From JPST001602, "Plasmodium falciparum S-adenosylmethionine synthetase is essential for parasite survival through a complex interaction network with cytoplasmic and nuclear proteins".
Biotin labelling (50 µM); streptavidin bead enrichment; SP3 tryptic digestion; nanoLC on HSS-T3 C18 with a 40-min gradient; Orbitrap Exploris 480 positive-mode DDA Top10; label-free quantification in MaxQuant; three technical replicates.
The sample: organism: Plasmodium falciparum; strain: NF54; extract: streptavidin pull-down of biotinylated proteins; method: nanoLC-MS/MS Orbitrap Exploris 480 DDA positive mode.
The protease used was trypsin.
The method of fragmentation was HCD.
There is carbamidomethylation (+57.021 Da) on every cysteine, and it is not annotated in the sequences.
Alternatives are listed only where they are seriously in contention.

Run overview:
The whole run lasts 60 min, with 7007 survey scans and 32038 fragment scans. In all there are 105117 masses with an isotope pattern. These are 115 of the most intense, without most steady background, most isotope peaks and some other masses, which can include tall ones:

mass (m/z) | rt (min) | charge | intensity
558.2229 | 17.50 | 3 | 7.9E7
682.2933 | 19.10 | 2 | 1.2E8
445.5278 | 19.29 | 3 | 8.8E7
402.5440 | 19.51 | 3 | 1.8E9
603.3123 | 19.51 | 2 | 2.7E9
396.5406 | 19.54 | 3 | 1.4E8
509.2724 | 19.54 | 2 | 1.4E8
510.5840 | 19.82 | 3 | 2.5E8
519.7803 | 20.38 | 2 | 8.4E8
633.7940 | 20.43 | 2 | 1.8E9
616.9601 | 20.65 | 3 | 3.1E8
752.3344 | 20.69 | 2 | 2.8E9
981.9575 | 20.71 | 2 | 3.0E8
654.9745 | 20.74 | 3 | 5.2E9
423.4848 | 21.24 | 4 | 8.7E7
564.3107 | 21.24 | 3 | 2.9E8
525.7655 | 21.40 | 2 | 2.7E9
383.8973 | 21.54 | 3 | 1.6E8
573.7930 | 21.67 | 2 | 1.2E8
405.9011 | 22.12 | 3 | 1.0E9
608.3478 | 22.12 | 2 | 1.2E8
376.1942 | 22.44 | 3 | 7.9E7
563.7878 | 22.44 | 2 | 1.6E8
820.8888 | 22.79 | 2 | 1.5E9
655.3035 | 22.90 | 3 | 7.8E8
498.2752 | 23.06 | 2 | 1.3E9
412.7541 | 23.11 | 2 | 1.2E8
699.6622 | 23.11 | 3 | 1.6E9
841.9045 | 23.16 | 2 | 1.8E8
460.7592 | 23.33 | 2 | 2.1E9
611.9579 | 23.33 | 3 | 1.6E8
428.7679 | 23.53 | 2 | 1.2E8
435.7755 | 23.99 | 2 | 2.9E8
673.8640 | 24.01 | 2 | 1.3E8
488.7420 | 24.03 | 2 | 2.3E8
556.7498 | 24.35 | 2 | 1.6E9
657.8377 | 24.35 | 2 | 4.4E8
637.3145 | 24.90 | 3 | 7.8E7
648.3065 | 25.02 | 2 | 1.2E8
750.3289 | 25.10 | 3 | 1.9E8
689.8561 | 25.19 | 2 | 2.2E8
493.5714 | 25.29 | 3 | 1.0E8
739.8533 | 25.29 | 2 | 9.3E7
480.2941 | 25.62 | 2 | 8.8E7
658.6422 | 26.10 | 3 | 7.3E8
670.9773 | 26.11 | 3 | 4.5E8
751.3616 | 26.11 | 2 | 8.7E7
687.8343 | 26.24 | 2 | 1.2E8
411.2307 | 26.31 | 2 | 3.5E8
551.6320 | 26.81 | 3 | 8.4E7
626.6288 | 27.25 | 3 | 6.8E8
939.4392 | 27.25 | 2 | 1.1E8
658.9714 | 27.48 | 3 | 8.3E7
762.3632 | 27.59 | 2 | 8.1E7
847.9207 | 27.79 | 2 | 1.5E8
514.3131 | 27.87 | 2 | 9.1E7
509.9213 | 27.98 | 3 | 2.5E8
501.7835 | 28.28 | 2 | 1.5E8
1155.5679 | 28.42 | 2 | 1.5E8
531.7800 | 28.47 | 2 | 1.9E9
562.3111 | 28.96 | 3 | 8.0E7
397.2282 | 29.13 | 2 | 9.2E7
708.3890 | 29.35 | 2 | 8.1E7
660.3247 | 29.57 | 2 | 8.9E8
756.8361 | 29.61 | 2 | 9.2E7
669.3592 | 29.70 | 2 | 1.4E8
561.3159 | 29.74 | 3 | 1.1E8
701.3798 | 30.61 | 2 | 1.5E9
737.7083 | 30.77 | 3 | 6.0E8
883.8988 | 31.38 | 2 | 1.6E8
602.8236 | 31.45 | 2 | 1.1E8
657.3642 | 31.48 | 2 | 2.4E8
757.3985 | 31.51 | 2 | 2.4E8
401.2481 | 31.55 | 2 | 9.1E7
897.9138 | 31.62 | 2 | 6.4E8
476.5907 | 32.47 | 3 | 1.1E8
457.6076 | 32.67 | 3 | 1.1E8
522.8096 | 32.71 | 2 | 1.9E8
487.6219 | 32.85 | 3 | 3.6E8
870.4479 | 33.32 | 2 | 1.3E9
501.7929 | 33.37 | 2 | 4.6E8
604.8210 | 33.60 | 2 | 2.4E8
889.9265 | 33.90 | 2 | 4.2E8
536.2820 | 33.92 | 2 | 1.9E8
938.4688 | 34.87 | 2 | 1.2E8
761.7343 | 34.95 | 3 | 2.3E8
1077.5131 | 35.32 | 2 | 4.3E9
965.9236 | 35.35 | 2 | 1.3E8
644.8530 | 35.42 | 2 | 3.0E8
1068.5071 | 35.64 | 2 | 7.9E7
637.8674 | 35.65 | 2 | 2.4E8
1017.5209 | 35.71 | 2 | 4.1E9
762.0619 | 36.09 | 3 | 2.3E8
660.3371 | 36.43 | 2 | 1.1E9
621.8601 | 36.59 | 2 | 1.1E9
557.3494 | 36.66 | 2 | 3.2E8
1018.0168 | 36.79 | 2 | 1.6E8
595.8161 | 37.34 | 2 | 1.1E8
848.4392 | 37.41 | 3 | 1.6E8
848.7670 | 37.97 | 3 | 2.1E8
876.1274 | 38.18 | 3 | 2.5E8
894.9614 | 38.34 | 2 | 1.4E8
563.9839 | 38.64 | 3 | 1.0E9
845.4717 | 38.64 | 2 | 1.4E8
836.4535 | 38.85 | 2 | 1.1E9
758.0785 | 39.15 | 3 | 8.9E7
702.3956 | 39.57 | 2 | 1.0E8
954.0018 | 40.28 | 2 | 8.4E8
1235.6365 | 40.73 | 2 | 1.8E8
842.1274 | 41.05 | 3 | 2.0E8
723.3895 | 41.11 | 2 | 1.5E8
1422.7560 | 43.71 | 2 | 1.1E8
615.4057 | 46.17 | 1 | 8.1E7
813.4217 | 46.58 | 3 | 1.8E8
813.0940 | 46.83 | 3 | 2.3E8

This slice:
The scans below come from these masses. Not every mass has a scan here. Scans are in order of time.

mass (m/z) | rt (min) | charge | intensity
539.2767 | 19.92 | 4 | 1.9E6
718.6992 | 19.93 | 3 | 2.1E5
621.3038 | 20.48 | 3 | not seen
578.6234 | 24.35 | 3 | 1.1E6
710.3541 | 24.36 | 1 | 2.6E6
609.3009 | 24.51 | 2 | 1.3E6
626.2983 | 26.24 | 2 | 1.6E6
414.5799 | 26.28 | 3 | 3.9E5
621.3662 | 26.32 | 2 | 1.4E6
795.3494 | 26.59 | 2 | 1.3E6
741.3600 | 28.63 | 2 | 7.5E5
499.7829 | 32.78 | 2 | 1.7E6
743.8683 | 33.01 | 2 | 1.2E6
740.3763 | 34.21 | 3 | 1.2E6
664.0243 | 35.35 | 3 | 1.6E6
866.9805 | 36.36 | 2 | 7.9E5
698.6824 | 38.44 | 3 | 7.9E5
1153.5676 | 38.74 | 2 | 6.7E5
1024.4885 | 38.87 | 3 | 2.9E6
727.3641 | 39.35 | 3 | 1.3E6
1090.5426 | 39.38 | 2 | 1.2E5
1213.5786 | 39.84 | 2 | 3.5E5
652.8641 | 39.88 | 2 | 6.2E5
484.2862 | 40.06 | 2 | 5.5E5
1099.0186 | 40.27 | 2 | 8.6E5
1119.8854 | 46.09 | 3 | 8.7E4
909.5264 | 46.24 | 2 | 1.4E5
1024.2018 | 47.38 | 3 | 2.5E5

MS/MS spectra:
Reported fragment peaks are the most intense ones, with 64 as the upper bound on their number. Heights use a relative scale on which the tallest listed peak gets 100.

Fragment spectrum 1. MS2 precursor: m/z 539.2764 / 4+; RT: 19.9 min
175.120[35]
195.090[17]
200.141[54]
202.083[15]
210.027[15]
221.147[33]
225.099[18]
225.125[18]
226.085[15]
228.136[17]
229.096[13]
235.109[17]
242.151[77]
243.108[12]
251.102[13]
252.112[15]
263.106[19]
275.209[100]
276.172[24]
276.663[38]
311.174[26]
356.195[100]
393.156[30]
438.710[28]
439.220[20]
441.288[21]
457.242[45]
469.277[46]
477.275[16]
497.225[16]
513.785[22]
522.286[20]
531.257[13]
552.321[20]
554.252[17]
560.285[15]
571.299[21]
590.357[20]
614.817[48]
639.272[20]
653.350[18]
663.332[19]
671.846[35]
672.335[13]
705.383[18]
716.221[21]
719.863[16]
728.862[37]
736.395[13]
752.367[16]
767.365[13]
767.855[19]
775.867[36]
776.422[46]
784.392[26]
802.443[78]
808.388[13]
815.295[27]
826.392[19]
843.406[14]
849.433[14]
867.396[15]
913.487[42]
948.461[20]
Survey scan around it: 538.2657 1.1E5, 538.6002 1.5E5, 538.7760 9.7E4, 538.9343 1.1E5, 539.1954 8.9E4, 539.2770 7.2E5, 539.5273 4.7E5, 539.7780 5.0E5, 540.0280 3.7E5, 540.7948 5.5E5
Best hit: IQNITQNNSDLHADISDKK
Confidence in the match: very strong, 99%
Assigned peaks:
- 200.141: internal NI-CO
- 202.083: internal NS
- 225.125: b2-NH3
- 228.136: internal NI
- 229.096: internal NN
- 242.151: b2
- 243.108: internal QN
- 275.209: y2
- 356.195: b3
- 441.288: a4
- 457.242: y8^2+
- 469.277: b4
- 477.275: y4
- 513.785: y9^2+
- 552.321: b5-H2O
- 571.299: y10^2+
- 590.357: y5
- 614.817: y11^2+
- 663.332: y12-NH3^2+
- 671.846: y12^2+
- 705.383: y6
- 719.863: y13-H2O^2+
- 728.862: y13^2+
- 776.422: y7
- 843.406: y15^2+
- 913.487: y8
- 948.461: y17-NH3^2+

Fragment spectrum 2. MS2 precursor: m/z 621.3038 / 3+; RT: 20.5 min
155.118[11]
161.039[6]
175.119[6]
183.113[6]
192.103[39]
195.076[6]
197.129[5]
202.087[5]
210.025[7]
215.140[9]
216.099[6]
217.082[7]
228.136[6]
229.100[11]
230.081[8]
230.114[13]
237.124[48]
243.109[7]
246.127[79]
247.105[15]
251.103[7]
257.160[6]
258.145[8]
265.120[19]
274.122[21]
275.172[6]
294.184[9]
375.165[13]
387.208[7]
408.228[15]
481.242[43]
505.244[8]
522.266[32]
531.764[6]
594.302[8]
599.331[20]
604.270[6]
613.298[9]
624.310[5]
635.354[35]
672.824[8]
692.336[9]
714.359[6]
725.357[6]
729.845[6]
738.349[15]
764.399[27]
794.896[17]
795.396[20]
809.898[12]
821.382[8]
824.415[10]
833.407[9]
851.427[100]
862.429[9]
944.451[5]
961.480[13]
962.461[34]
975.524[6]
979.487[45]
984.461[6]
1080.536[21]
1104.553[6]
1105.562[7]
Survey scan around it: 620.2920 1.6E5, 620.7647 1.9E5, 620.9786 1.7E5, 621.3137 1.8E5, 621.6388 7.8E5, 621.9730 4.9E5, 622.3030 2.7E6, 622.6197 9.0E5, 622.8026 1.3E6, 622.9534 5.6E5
Best hit: CLLNQEEINKSEEQK
Confidence in the match: very strong, 99%
Assigned peaks:
- 246.127: a2
- 257.160: y2-H2O
- 258.145: y2-NH3
- 274.122: b2
- 275.172: y2
- 387.208: b3
- 613.298: b10-NH3^2+
- 672.824: y11-NH3^2+
- 729.845: b12^2+
- 738.349: y12^2+
- 794.896: y13^2+
- 795.396: y13^2+ isotope
- 851.427: y14^2+
- 862.429: y7
- 975.524: y8
- 1104.553: y9
- 1105.562: y9 isotope

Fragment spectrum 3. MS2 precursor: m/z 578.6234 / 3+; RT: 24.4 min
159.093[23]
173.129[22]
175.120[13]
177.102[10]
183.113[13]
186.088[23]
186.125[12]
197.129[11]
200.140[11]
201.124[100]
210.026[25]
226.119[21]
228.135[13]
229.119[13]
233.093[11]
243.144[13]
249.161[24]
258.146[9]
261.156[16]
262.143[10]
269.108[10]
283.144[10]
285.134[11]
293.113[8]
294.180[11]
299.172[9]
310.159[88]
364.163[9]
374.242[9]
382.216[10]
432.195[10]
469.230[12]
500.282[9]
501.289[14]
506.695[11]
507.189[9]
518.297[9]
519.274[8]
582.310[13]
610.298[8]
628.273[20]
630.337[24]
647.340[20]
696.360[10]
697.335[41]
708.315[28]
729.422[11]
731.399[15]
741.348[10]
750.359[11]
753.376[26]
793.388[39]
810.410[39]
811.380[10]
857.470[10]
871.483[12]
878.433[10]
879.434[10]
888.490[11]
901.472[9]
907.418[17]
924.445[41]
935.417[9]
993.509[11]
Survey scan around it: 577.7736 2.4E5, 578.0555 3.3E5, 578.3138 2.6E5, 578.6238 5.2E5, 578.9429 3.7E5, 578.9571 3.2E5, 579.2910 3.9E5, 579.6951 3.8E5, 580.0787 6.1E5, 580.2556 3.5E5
Best hit: DLNK(bio)INYEENKK
Confidence in the match: strong, 90%
Assigned peaks:
- 201.124: a2
- 229.119: b2
- 500.282: y4-H2O
- 518.297: y4
- 519.274: y8^2+
- 582.310: internal LNK(bio)
- 647.340: y5
- 696.360: y9^2+
- 697.335: b4
- 753.376: y10^2+
- 793.388: b5-NH3
- 810.410: b5
- 907.418: b6-NH3
- 924.445: b6

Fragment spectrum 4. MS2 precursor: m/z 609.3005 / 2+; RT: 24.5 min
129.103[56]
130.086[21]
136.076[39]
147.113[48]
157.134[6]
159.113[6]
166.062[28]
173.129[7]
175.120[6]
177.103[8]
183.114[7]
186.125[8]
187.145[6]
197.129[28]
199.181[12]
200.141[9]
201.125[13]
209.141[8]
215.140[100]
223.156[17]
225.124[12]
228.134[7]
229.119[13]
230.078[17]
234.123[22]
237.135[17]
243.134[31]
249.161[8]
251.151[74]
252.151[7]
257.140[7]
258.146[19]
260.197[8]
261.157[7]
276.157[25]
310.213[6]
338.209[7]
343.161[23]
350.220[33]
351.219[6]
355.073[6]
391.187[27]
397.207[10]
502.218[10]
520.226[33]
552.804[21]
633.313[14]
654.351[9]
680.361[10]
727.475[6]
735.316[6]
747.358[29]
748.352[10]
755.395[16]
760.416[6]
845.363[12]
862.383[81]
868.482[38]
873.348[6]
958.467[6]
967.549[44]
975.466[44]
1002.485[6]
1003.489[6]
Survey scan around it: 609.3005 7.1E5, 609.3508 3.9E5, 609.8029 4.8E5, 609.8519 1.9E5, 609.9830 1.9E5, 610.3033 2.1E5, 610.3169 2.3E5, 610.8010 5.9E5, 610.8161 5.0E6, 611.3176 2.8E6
Best hit: ELIDNIEDEK
Confidence in the match: very strong, 99%
Assigned peaks:
- 129.103: y1-H2O
- 130.086: y1-NH3
- 147.113: y1
- 200.141: internal NI-CO
- 201.125: internal ID-CO
- 215.140: a2
- 225.124: b2-H2O
- 228.134: internal NI
- 229.119: internal ID
- 230.078: internal DN
- 243.134: b2
- 258.146: y2-H2O
- 276.157: y2
- 338.209: b3-H2O
- 343.161: internal IDN
- 391.187: y3
- 502.218: y4-H2O
- 520.226: y4
- 633.313: y5
- 680.361: b6-H2O
- 747.358: y6
- 845.363: y7-NH3
- 862.383: y7
- 975.466: y8

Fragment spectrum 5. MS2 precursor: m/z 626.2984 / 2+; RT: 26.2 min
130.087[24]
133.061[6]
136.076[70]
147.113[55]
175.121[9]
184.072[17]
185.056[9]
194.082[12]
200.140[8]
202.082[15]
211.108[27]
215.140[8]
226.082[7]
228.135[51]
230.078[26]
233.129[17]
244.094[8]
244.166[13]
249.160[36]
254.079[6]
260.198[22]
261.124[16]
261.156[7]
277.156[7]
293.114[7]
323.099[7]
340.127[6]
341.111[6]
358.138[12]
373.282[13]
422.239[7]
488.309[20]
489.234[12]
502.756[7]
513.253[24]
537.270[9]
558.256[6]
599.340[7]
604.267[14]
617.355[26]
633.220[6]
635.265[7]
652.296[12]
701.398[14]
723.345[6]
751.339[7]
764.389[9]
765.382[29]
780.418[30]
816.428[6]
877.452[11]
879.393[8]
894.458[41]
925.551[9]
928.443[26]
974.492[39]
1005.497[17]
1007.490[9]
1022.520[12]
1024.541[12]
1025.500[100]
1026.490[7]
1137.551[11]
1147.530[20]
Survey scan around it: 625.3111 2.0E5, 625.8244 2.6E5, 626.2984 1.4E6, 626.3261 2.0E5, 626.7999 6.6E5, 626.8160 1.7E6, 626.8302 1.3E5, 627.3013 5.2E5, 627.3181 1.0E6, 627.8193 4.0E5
Best hit: NDQNYEDLLK
Confidence in the match: very strong, 99%
Assigned peaks:
- 130.087: y1-NH3
- 136.076: imm Y
- 147.113: y1
- 202.082: a2
- 230.078: b2
- 260.198: y2
- 340.127: b3-H2O
- 341.111: b3-NH3
- 358.138: b3
- 373.282: y3
- 488.309: y4
- 502.756: y8-H2O^2+
- 599.340: y5-H2O
- 617.355: y5
- 780.418: y6
- 894.458: y7
- 1005.497: y8-NH3
- 1022.520: y8
- 1137.551: y9
Probable co-eluting peptide: VQPYLDDFQK (2+), giving b2 228.135, y3 422.239, y4 537.270, y5 652.296, y6 765.382, y7 928.443, y8 1025.500

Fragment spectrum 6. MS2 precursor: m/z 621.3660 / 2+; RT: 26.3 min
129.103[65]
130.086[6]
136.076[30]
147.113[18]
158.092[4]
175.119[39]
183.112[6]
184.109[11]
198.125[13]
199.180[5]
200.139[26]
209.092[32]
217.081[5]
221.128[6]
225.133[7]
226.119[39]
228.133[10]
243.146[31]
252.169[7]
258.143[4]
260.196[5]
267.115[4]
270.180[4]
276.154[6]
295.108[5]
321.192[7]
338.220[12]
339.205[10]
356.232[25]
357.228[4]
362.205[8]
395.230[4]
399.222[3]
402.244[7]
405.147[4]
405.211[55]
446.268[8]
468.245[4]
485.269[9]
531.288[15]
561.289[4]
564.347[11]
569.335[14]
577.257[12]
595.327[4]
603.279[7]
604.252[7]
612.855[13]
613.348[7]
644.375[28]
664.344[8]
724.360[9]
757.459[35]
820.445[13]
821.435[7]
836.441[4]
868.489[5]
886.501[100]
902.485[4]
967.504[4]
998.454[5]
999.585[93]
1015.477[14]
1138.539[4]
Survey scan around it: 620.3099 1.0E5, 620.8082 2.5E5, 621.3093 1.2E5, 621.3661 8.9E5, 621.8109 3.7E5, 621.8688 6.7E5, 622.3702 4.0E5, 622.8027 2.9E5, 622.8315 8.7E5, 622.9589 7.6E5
Best hit: NKLEILEQVR
Confidence in the match: very strong, 99%
Assigned peaks:
- 158.092: y1-NH3
- 175.119: y1
- 200.139: internal QV-CO
- 225.133: b2-H2O
- 226.119: b2-NH3
- 228.133: internal QV
- 243.146: b2
- 338.220: b3-H2O
- 339.205: b3-NH3
- 356.232: b3
- 402.244: y3
- 468.245: b4-NH3
- 485.269: b4
- 531.288: y4
- 564.347: y9^2+
- 612.855: p-NH3^2+
- 644.375: y5
- 757.459: y6
- 868.489: y7-H2O
- 886.501: y7
- 999.585: y8

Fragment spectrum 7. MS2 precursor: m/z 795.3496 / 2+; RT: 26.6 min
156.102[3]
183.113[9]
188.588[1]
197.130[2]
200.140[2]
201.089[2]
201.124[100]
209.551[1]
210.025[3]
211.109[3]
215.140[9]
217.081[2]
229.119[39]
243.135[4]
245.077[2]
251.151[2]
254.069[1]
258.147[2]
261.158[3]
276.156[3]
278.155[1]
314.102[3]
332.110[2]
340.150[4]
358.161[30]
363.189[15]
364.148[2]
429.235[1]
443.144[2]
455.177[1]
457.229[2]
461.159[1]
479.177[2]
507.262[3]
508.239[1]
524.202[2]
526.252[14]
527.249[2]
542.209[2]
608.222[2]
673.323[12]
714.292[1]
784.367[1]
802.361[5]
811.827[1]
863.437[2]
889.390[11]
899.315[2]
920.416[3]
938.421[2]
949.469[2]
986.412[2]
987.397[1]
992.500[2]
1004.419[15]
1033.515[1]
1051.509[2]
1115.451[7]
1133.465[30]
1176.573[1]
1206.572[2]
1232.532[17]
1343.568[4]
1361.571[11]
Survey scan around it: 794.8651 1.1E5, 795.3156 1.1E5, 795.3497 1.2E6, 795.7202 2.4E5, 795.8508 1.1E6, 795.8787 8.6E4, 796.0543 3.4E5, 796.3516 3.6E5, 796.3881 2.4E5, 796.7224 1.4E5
Best hit: DIEVEDSEFYSEK
Confidence in the match: very strong, 99%
Assigned peaks:
- 201.124: a2
- 211.109: b2-H2O
- 215.140: internal IE-CO
- 217.081: internal SE
- 229.119: b2
- 243.135: internal IE
- 245.077: internal ED
- 258.147: y2-H2O
- 276.156: y2
- 332.110: internal EDS
- 340.150: b3-H2O
- 358.161: b3
- 363.189: y3
- 364.148: internal SEF
- 429.235: a4
- 457.229: b4
- 479.177: internal DSEF
- 508.239: y4-H2O
- 526.252: y4
- 673.323: y5
- 802.361: y6
- 889.390: y7
- 986.412: y8-H2O
- 987.397: y8-NH3
- 1004.419: y8
- 1115.451: y9-H2O
- 1133.465: y9
- 1232.532: y10
- 1343.568: y11-H2O
- 1361.571: y11

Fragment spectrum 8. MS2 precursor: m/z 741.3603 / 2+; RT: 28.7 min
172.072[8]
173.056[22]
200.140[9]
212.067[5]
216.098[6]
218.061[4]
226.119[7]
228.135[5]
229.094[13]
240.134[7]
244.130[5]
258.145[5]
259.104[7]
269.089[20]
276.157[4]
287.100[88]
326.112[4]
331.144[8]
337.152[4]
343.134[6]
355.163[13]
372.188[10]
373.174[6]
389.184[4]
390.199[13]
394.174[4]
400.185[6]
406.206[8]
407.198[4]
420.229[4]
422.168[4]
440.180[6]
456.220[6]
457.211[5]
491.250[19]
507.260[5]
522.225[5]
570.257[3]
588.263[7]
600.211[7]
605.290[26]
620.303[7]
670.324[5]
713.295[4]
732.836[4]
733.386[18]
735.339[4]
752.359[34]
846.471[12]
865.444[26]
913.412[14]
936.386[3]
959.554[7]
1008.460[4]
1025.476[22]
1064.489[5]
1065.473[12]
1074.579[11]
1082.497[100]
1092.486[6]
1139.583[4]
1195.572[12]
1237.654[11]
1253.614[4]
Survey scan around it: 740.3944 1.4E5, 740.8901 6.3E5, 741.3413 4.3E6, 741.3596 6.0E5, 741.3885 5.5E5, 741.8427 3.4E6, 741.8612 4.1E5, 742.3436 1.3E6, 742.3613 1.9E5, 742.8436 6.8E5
Best hit: NNNLLNEYSCLK
Confidence in the match: strong, 90%
Assigned peaks:
- 212.067: b2-NH3
- 229.094: b2
- 326.112: b3-NH3
- 343.134: b3
- 400.185: y6^2+
- 420.229: y3
- 456.220: b4
- 457.211: y7^2+
- 507.260: y4
- 670.324: y5
- 732.836: p-NH3^2+
- 913.412: y7
- 1139.583: y9
- 1253.614: y10
Probable co-eluting peptide: DGNIGCLFNTNEK (2+), giving b2 173.056, y2 276.157, b3 287.100, y3 390.199, y4 491.250, y5 605.290, y6 752.359, y7 865.444, y8 1025.476, y9 1082.497, b10 1092.486, y10 1195.572

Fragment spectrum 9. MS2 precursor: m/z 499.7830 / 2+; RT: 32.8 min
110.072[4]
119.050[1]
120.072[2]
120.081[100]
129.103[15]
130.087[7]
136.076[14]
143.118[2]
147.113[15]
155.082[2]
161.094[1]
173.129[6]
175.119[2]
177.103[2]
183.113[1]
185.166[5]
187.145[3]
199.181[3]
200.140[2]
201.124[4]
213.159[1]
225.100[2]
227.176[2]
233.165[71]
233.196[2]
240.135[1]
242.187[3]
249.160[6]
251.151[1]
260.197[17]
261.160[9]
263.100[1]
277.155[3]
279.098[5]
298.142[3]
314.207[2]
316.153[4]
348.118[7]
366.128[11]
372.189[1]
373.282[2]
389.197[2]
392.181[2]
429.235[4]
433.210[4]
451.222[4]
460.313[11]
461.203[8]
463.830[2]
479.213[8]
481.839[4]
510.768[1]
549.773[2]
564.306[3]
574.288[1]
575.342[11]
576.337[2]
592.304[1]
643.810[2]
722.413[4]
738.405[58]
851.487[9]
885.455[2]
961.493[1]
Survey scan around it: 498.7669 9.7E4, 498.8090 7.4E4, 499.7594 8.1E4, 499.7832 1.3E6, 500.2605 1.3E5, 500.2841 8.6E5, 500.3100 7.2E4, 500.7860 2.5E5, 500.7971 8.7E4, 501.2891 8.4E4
Best hit: FIYDSILK
Confidence in the match: very strong, 99%
Assigned peaks:
- 120.081: imm F
- 129.103: y1-H2O
- 130.087: y1-NH3
- 136.076: imm Y
- 147.113: y1
- 173.129: internal SI-CO
- 183.113: internal SI-H2O
- 199.181: internal IL-CO
- 201.124: internal SI
- 227.176: internal IL
- 233.165: a2
- 242.187: y2-H2O
- 249.160: internal IY-CO
- 260.197: y2
- 261.160: b2
- 277.155: internal IY
- 279.098: internal YD
- 298.142: internal DSI-H2O
- 314.207: internal SIL
- 316.153: internal DSI
- 348.118: internal YDS-H2O
- 366.128: internal YDS
- 373.282: y3
- 392.181: internal IYD
- 429.235: internal DSIL
- 460.313: y4
- 479.213: internal IYDS
- 575.342: y5
- 738.405: y6
- 851.487: y7

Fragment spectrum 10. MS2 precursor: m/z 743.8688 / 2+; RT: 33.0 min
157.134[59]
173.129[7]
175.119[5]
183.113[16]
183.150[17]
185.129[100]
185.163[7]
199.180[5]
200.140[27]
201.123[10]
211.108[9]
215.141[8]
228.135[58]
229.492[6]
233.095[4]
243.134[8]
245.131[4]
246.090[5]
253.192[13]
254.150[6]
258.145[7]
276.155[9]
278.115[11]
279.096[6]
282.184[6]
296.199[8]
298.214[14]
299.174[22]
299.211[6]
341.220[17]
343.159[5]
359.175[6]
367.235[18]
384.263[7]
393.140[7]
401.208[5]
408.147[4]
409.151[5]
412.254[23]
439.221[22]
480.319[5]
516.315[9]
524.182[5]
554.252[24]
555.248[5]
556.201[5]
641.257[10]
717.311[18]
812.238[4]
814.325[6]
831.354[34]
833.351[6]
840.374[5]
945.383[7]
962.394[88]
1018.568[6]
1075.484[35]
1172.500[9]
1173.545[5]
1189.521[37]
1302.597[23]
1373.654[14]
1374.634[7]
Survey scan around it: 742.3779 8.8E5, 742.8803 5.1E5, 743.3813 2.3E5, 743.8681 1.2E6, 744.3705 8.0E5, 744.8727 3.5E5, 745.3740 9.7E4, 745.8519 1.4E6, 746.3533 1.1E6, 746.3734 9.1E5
Best hit: IALNIMNYDYEK
Confidence in the match: very strong, 99%
Assigned peaks:
- 157.134: a2
- 185.129: b2
- 200.140: internal LN-CO
- 228.135: internal LN
- 245.131: internal IM
- 246.090: internal MN
- 258.145: y2-H2O
- 276.155: y2
- 278.115: internal NY
- 279.096: internal YD
- 298.214: b3
- 299.174: internal ALN
- 341.220: internal LNI
- 359.175: internal NIM
- 384.263: a4
- 393.140: internal NYD
- 412.254: b4
- 439.221: y3
- 524.182: internal MNYD
- 554.252: y4
- 556.201: internal NYDY
- 717.311: y5
- 814.325: y6-NH3
- 831.354: y6
- 945.383: y7-NH3
- 962.394: y7
- 1075.484: y8
- 1172.500: y9-NH3
- 1189.521: y9
- 1302.597: y10
- 1373.654: y11

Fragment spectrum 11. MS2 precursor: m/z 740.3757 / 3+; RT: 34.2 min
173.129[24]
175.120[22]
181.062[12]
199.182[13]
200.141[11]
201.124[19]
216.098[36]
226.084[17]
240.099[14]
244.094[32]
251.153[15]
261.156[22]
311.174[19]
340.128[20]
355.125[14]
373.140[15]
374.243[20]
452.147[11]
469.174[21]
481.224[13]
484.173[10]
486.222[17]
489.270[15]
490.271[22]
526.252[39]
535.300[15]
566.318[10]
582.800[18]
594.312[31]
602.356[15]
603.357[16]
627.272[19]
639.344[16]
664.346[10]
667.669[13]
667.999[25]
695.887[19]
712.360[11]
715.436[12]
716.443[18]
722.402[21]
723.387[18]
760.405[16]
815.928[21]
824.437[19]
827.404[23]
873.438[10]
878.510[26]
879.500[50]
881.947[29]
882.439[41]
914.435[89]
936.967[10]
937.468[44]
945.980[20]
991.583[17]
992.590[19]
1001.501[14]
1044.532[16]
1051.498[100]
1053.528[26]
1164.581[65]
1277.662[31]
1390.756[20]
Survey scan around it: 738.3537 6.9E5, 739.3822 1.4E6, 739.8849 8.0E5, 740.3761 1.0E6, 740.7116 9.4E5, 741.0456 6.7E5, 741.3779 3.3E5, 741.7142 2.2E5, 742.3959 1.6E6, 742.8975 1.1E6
Best hit: ISQQDQELIIHSYENFVR
Confidence in the match: very strong, 99%
Assigned peaks:
- 173.129: a2
- 175.120: y1
- 201.124: b2
- 216.098: internal SQ
- 251.153: internal IH
- 311.174: b3-H2O
- 355.125: internal DQE-H2O
- 373.140: internal DQE
- 486.222: internal DQEL
- 526.252: y8^2+
- 535.300: y4
- 582.800: y9^2+
- 639.344: y10^2+
- 664.346: y5
- 695.887: y11^2+
- 760.405: y12^2+
- 815.928: y13-NH3^2+
- 824.437: y13^2+
- 827.404: y6
- 873.438: y14-NH3^2+
- 881.947: y14^2+
- 914.435: y7
- 936.967: y15-H2O^2+
- 937.468: y15-NH3^2+
- 945.980: y15^2+
- 1001.501: y16-NH3^2+
- 1044.532: y17-H2O^2+
- 1051.498: y8
- 1053.528: y17^2+
- 1164.581: y9
- 1277.662: y10
- 1390.756: y11
Probable co-eluting peptide: ENNELYIDILNK (2+), giving b2 244.094, y2 261.156, y3 374.243, y5 602.356, y6 715.436, y8 991.583

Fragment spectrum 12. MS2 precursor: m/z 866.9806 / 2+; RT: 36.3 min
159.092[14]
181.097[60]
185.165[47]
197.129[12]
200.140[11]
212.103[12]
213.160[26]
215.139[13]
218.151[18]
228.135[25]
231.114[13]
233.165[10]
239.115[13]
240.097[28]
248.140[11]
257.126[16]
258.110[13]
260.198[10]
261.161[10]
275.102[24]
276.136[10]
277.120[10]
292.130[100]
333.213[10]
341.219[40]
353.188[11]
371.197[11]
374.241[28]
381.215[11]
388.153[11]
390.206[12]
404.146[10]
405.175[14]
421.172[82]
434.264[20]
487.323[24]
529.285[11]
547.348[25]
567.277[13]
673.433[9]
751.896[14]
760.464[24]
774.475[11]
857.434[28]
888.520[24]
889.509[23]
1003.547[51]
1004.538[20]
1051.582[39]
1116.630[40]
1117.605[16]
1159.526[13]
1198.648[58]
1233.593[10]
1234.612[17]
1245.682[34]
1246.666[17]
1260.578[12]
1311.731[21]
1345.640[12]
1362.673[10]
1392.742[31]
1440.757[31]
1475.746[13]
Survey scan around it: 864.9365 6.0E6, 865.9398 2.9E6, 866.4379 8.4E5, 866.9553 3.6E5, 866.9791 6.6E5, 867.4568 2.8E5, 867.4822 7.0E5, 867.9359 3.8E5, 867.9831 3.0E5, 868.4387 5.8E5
Best hit: IVQFELNESSVINLK
Confidence in the match: very strong, 99%
Assigned peaks:
- 185.165: a2
- 213.160: b2
- 260.198: y2
- 341.219: b3
- 374.241: y3
- 390.206: internal FEL
- 405.175: internal QFE
- 487.323: y4
- 673.433: y6
- 751.896: y13-H2O^2+
- 760.464: y7
- 889.509: y8
- 1003.547: y9
- 1116.630: y10
- 1245.682: y11
- 1392.742: y12
Probable co-eluting peptide: YQEIFYNNILTSVK (2+), giving b2 292.130, y3 333.213, b3 421.172, y4 434.264, y5 547.348, y7 774.475, y8 888.520, y9 1051.582, y10 1198.648, y11 1311.731

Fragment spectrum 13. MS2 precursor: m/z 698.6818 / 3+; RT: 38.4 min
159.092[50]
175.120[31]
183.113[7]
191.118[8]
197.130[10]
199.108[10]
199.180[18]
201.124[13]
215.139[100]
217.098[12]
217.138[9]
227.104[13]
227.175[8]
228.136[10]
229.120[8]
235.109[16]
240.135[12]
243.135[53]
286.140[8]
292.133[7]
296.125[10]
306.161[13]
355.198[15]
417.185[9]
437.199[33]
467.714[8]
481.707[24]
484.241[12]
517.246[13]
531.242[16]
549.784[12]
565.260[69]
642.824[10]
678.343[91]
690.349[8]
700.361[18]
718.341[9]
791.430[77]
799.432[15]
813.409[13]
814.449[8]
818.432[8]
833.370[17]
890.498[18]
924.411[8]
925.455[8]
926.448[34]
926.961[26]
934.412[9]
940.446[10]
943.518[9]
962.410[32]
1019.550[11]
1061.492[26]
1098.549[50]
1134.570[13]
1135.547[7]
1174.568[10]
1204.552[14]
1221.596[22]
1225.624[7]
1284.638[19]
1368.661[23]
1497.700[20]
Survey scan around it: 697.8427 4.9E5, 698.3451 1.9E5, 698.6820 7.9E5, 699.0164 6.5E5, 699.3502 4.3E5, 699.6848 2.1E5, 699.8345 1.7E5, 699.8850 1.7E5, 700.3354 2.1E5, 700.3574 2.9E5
Best hit: LEPEKEFSDEVLLQMMR
Confidence in the match: very strong, 99%
Assigned peaks:
- 175.120: y1
- 199.108: internal EP-CO
- 199.180: internal LL-CO
- 201.124: internal EV-CO
- 215.139: a2
- 217.098: internal FS-H2O
- 227.104: internal EP
- 227.175: internal LL
- 229.120: internal EV
- 235.109: internal FS
- 243.135: b2
- 306.161: y2
- 355.198: internal PEK
- 437.199: y3
- 484.241: internal EPEK
- 565.260: y4
- 678.343: y5
- 718.341: internal PEKEFS
- 791.430: y6
- 813.409: y13^2+
- 890.498: y7
- 926.448: y15^2+
- 1019.550: y8
- 1134.570: y9
- 1204.552: b10
- 1221.596: y10
- 1368.661: y11
- 1497.700: y12

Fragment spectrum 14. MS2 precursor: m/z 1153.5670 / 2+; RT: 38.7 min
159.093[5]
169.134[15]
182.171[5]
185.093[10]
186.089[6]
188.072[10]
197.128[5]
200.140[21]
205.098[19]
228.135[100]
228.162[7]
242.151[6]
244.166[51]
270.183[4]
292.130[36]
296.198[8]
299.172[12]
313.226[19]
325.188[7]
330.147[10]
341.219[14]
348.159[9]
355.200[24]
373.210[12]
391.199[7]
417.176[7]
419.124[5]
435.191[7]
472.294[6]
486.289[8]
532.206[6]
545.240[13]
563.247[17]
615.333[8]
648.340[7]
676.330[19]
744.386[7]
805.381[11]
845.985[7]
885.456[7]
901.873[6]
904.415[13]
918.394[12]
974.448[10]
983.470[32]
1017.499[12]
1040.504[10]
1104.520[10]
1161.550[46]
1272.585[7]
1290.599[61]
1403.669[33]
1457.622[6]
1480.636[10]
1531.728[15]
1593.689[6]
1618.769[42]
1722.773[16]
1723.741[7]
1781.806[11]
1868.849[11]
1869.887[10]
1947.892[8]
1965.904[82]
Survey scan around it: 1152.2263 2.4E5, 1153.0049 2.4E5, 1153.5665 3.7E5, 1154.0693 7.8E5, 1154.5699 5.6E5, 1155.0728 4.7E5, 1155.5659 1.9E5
Best hit: GGILPSYSQIEGSLCEEIEPK
Confidence in the match: very strong, 99%
Assigned peaks:
- 185.093: internal PS
- 200.140: a3
- 228.135: b3
- 242.151: internal QI
- 244.166: y2
- 313.226: a4
- 330.147: internal PSY-H2O
- 341.219: b4
- 348.159: internal PSY
- 355.200: y3-H2O
- 373.210: y3
- 419.124: internal CEE
- 435.191: internal PSYS
- 486.289: y4
- 532.206: internal LCEE
- 563.247: internal PSYSQ
- 615.333: y5
- 676.330: internal PSYSQI
- 744.386: y6
- 885.456: b9-H2O
- 904.415: y7
- 974.448: y17-H2O^2+
- 983.470: y17^2+
- 1017.499: y8
- 1104.520: y9
- 1161.550: y10
- 1272.585: b13-NH3
- 1290.599: y11
- 1403.669: y12
- 1531.728: y13
- 1618.769: y14
- 1781.806: y15
- 1868.849: y16
- 1947.892: y17-H2O
- 1965.904: y17

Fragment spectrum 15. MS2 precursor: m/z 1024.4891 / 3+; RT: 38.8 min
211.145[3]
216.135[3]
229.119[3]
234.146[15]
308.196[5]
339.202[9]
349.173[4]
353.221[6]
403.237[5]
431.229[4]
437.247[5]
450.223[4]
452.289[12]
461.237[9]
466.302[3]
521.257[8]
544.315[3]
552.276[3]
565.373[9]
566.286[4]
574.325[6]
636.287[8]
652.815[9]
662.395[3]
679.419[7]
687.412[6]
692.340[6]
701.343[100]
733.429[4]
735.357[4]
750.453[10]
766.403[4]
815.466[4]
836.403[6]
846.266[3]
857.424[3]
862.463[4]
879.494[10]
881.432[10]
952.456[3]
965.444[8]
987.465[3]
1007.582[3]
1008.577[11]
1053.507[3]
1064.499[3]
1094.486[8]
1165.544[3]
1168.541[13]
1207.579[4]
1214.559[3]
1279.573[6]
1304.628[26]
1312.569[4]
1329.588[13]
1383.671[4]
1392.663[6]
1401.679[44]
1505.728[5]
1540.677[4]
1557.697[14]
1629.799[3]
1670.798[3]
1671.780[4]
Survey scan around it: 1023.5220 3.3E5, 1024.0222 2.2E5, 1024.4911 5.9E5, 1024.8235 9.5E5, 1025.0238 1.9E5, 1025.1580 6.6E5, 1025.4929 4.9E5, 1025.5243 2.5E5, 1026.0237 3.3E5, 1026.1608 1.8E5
Best hit: LGLSIDEEENNDIDLPPLEETVDATDSK
Confidence in the match: very strong, 99%
Assigned peaks:
- 211.145: internal LP
- 216.135: y2-H2O
- 229.119: internal ID
- 234.146: y2
- 308.196: internal LPP
- 349.173: y3
- 353.221: b4-H2O
- 450.223: y4
- 466.302: b5-H2O
- 521.257: y5
- 566.286: internal PPLEE
- 636.287: y6
- 652.815: y12^2+
- 692.340: y13-H2O^2+
- 701.343: y13^2+
- 735.357: y7
- 836.403: y8
- 857.424: b8
- 965.444: y9
- 1094.486: y10
- 1207.579: y11
- 1214.559: b11
- 1304.628: y12
- 1312.569: b12-NH3
- 1329.588: b12
- 1383.671: y13-H2O
- 1401.679: y13
- 1540.677: b14-NH3
- 1557.697: b14
- 1629.799: y15
- 1670.798: b15

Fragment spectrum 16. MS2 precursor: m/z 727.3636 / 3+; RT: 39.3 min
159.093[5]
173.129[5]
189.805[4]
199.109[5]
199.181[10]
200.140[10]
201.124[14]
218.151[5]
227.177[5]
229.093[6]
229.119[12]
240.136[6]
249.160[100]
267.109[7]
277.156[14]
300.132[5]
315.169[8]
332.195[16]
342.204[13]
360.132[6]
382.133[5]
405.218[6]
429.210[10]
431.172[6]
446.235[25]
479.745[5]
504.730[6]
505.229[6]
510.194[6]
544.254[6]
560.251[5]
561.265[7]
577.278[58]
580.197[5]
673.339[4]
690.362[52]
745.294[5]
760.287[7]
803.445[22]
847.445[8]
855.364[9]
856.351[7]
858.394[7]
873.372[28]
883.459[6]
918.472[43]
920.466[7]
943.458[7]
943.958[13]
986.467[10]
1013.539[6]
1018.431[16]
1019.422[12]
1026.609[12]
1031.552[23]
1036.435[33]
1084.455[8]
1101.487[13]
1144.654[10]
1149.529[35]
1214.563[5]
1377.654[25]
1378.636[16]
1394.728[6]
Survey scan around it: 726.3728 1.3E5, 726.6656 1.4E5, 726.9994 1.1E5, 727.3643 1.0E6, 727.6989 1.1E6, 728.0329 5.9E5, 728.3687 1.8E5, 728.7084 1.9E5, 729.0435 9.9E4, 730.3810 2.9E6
Best hit: YIQDEHSYIIDILMNNAK
Confidence in the match: very strong, 99%
Assigned peaks:
- 199.181: internal II-CO
- 200.140: y2-H2O
- 201.124: y2-NH3
- 218.151: y2
- 227.177: internal II
- 229.093: internal NN
- 229.119: internal ID
- 249.160: a2
- 267.109: internal EH
- 277.156: b2
- 300.132: internal NNA
- 315.169: y3-NH3
- 332.195: y3
- 342.204: internal IID
- 360.132: internal MNN
- 382.133: internal DEH
- 405.218: b3
- 429.210: y4-NH3
- 431.172: internal MNNA
- 446.235: y4
- 510.194: internal QDEH
- 560.251: y5-NH3
- 577.278: y5
- 673.339: y6-NH3
- 690.362: y6
- 803.445: y7
- 855.364: b7-H2O
- 856.351: b7-NH3
- 873.372: b7
- 918.472: y8
- 943.458: y16-H2O^2+
- 943.958: y16-NH3^2+
- 1013.539: y9-H2O
- 1018.431: b8-H2O
- 1019.422: b8-NH3
- 1031.552: y9
- 1036.435: b8
- 1144.654: y10
- 1149.529: b9
- 1377.654: b11
- 1394.728: y12

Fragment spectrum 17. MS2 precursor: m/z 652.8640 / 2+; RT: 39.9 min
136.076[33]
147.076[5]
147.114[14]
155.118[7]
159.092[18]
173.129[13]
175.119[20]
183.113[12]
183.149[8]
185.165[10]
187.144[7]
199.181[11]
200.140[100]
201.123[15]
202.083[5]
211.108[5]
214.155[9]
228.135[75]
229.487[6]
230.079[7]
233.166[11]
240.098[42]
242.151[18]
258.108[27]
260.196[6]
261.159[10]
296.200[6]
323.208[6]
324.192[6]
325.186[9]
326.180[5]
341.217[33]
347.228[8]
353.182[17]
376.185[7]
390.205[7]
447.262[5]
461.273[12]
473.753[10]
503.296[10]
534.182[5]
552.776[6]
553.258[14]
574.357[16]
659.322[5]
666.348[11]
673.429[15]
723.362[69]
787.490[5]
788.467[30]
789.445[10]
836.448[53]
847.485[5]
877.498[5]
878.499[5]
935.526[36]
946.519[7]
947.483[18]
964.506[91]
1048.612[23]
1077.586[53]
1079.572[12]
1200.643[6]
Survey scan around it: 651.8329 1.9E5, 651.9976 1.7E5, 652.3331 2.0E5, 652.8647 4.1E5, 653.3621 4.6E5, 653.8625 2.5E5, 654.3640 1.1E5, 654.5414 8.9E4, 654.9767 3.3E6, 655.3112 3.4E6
Best hit: NLIQLGLCAFR
Confidence in the match: very strong, 99%
Assigned peaks:
- 175.119: y1
- 200.140: a2
- 211.108: b2-NH3
- 214.155: internal IQ-CO
- 228.135: b2
- 242.151: internal IQ
- 323.208: b3-H2O
- 324.192: b3-NH3
- 341.217: b3
- 553.258: y4
- 666.348: y5
- 723.362: y6
- 836.448: y7
- 947.483: y8-NH3
- 964.506: y8
- 1077.586: y9

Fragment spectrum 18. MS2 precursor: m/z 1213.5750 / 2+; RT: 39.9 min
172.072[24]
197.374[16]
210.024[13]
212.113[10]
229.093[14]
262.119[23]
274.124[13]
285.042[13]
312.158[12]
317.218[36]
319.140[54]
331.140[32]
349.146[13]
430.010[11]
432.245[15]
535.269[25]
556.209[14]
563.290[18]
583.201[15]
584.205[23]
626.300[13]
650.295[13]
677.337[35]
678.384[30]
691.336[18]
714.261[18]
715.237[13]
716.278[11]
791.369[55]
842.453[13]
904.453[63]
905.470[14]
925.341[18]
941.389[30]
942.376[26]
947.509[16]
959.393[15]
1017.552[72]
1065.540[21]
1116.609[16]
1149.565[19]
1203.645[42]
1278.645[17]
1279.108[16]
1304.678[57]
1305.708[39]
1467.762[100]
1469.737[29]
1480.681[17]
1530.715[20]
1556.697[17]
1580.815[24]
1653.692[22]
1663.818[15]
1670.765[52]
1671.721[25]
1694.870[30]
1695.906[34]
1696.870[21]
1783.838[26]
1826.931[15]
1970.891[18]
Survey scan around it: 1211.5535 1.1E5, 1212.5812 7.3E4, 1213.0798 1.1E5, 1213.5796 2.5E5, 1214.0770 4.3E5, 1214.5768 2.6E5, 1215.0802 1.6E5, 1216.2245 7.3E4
Best hit: EENNNMNIYTSVLLNNMDGIK
Confidence in the match: very strong, 99%
Assigned peaks:
- 229.093: internal NN
- 317.218: y3
- 432.245: y4
- 563.290: y5
- 583.201: b5-H2O
- 584.205: b5-NH3
- 677.337: y6
- 714.261: b6-H2O
- 715.237: b6-NH3
- 791.369: y7
- 904.453: y8
- 941.389: b8-H2O
- 942.376: b8-NH3
- 959.393: b8
- 1017.552: y9
- 1116.609: y10
- 1203.645: y11
- 1304.678: y12
- 1467.762: y13
- 1580.815: y14
- 1694.870: y15

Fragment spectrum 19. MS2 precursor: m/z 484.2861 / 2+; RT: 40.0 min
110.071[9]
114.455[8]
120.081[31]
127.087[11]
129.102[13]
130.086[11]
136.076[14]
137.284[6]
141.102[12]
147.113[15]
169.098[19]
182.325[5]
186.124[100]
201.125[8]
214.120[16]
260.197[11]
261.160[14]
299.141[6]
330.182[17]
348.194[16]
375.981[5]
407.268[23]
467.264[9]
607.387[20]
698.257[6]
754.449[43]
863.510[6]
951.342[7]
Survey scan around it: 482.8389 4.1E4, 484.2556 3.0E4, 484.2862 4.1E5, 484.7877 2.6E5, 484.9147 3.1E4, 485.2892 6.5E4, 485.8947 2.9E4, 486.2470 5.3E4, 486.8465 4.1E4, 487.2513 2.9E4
Best hit: NVFSIFLK
Confidence in the match: very strong, 99%
Assigned peaks:
- 120.081: imm F
- 129.102: y1-H2O
- 130.086: y1-NH3
- 147.113: y1
- 186.124: a2
- 201.125: internal SI
- 214.120: b2
- 260.197: y2
- 261.160: internal IF
- 330.182: internal FSI-H2O
- 348.194: internal FSI
- 407.268: y3
- 607.387: y5
- 754.449: y6

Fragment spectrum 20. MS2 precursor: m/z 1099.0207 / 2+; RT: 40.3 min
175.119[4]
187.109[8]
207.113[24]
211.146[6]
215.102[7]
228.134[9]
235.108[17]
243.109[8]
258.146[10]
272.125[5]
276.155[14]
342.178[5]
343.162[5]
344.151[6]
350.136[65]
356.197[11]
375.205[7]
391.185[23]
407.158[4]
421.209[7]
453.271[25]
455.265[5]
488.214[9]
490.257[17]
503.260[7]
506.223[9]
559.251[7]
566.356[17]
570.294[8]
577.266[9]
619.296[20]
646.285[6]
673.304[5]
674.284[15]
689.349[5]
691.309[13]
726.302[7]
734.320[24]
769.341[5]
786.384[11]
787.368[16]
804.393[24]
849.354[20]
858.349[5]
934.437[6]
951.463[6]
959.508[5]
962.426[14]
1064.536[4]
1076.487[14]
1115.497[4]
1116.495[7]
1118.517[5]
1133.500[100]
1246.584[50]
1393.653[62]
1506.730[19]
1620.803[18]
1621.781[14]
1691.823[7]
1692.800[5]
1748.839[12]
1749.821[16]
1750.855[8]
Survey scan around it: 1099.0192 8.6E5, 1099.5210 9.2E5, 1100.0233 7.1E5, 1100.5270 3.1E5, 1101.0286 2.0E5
Best hit: SFDVGANLFIGNLDDEVDEK
Confidence in the match: very strong, 99%
Assigned peaks:
- 187.109: internal DV-CO
- 207.113: a2
- 215.102: internal DV
- 228.134: internal NL
- 235.108: b2
- 243.109: internal GAN
- 258.146: y2-H2O
- 272.125: internal DVG
- 276.155: y2
- 342.178: internal VGAN
- 343.162: internal NLD
- 350.136: b3
- 356.197: internal GANL
- 375.205: internal NLF
- 391.185: y3
- 488.214: b5-H2O
- 490.257: y4
- 506.223: b5
- 559.251: b6-H2O
- 577.266: b6
- 619.296: y5
- 673.304: b7-H2O
- 674.284: b7-NH3
- 691.309: b7
- 734.320: y6
- 786.384: b8-H2O
- 787.368: b8-NH3
- 804.393: b8
- 849.354: y7
- 934.437: b9-NH3
- 951.463: b9
- 962.426: y8
- 1064.536: b10
- 1076.487: y9
- 1115.497: y10-H2O
- 1133.500: y10
- 1246.584: y11
- 1393.653: y12
- 1506.730: y13
- 1620.803: y14
- 1691.823: y15
- 1748.839: y16

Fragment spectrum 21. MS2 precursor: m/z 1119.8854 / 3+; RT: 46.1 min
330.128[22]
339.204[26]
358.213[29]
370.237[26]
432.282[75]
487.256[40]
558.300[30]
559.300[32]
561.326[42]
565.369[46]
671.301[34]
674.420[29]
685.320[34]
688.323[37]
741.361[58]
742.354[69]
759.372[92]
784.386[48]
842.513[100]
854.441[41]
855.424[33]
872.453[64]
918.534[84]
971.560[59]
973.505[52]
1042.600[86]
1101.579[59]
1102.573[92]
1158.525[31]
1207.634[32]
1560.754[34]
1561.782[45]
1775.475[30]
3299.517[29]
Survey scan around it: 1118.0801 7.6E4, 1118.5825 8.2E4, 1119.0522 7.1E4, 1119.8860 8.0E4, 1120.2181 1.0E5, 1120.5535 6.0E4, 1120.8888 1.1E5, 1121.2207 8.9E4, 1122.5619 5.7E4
Best hit: IDVDQNVMNEQLNQNWCTLAEPIQIIMK
Confidence in the match: weak, 60%
Assigned peaks:
- 339.204: internal PIQ
- 565.369: internal PIQII
- 685.320: b6
- 784.386: b7
- 842.513: y7
- 971.560: y8
- 1042.600: y9
- 1158.525: b10

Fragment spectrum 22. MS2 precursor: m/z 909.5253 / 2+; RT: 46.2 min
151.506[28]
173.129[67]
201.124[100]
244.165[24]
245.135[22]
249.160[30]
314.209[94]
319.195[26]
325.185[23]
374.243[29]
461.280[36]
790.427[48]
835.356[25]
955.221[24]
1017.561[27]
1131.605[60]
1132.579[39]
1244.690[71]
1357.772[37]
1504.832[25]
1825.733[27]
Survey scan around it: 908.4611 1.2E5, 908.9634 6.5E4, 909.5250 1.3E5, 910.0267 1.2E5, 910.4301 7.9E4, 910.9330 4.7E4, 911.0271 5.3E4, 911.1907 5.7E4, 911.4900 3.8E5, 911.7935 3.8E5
Best hit: TVLFLLNNIEQTIATK
Confidence in the match: very strong, 99%
Assigned peaks:
- 173.129: a2
- 201.124: b2
- 314.209: b3
- 319.195: y3
- 374.243: internal LFL
- 461.280: b4
- 790.427: y7
- 1017.561: y9
- 1131.605: y10
- 1244.690: y11
- 1357.772: y12
- 1504.832: y13

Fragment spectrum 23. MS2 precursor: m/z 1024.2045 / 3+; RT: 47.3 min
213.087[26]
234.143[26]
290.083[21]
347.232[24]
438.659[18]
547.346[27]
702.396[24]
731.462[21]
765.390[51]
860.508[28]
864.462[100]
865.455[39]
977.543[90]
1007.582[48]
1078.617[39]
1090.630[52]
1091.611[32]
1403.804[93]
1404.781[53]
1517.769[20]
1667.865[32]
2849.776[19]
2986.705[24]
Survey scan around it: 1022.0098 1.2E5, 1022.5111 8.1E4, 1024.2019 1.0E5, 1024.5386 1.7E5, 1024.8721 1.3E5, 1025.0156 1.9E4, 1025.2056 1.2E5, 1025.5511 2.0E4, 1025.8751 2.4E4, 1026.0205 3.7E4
Best hit: TDILHNAVILCESSNPDLAFEALSIISK
Confidence in the match: strong, 90%
Assigned peaks:
- 213.087: internal PD
- 234.143: y2
- 290.083: internal CE
- 347.232: y3
- 547.346: y5
- 702.396: y13^2+
- 731.462: y7
- 765.390: b7
- 860.508: y8
- 864.462: b8
- 977.543: b9
- 1007.582: y9
- 1078.617: y10
- 1090.630: b10
- 1403.804: y13

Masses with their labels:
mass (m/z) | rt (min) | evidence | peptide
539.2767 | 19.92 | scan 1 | IQNITQNNSDLHADISDKK
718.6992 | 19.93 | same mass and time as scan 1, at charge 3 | IQNITQNNSDLHADISDKK
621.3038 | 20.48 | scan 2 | CLLNQEEINKSEEQK
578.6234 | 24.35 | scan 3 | DLNK(bio)INYEENKK
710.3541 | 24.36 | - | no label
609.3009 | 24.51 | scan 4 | ELIDNIEDEK
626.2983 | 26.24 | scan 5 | NDQNYEDLLK
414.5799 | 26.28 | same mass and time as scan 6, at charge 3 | NKLEILEQVR
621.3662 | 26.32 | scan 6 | NKLEILEQVR
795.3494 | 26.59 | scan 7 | DIEVEDSEFYSEK
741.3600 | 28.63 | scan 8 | NNNLLNEYSCLK
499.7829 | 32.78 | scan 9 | FIYDSILK
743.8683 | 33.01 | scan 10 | IALNIMNYDYEK
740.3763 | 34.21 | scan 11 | ISQQDQELIIHSYENFVR
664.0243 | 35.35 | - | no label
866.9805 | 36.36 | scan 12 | IVQFELNESSVINLK
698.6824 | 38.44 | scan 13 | LEPEKEFSDEVLLQMMR
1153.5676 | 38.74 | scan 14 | GGILPSYSQIEGSLCEEIEPK
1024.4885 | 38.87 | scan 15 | LGLSIDEEENNDIDLPPLEETVDATDSK
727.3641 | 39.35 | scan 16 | YIQDEHSYIIDILMNNAK
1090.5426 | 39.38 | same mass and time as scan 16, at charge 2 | YIQDEHSYIIDILMNNAK
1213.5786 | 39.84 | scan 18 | EENNNMNIYTSVLLNNMDGIK
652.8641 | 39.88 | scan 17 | NLIQLGLCAFR
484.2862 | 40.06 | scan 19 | NVFSIFLK
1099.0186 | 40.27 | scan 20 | SFDVGANLFIGNLDDEVDEK
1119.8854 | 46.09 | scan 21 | IDVDQNVMNEQLNQNWCTLAEPIQIIMK (uncertain)
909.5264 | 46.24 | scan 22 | TVLFLLNNIEQTIATK
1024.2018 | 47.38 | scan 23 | TDILHNAVILCESSNPDLAFEALSIISK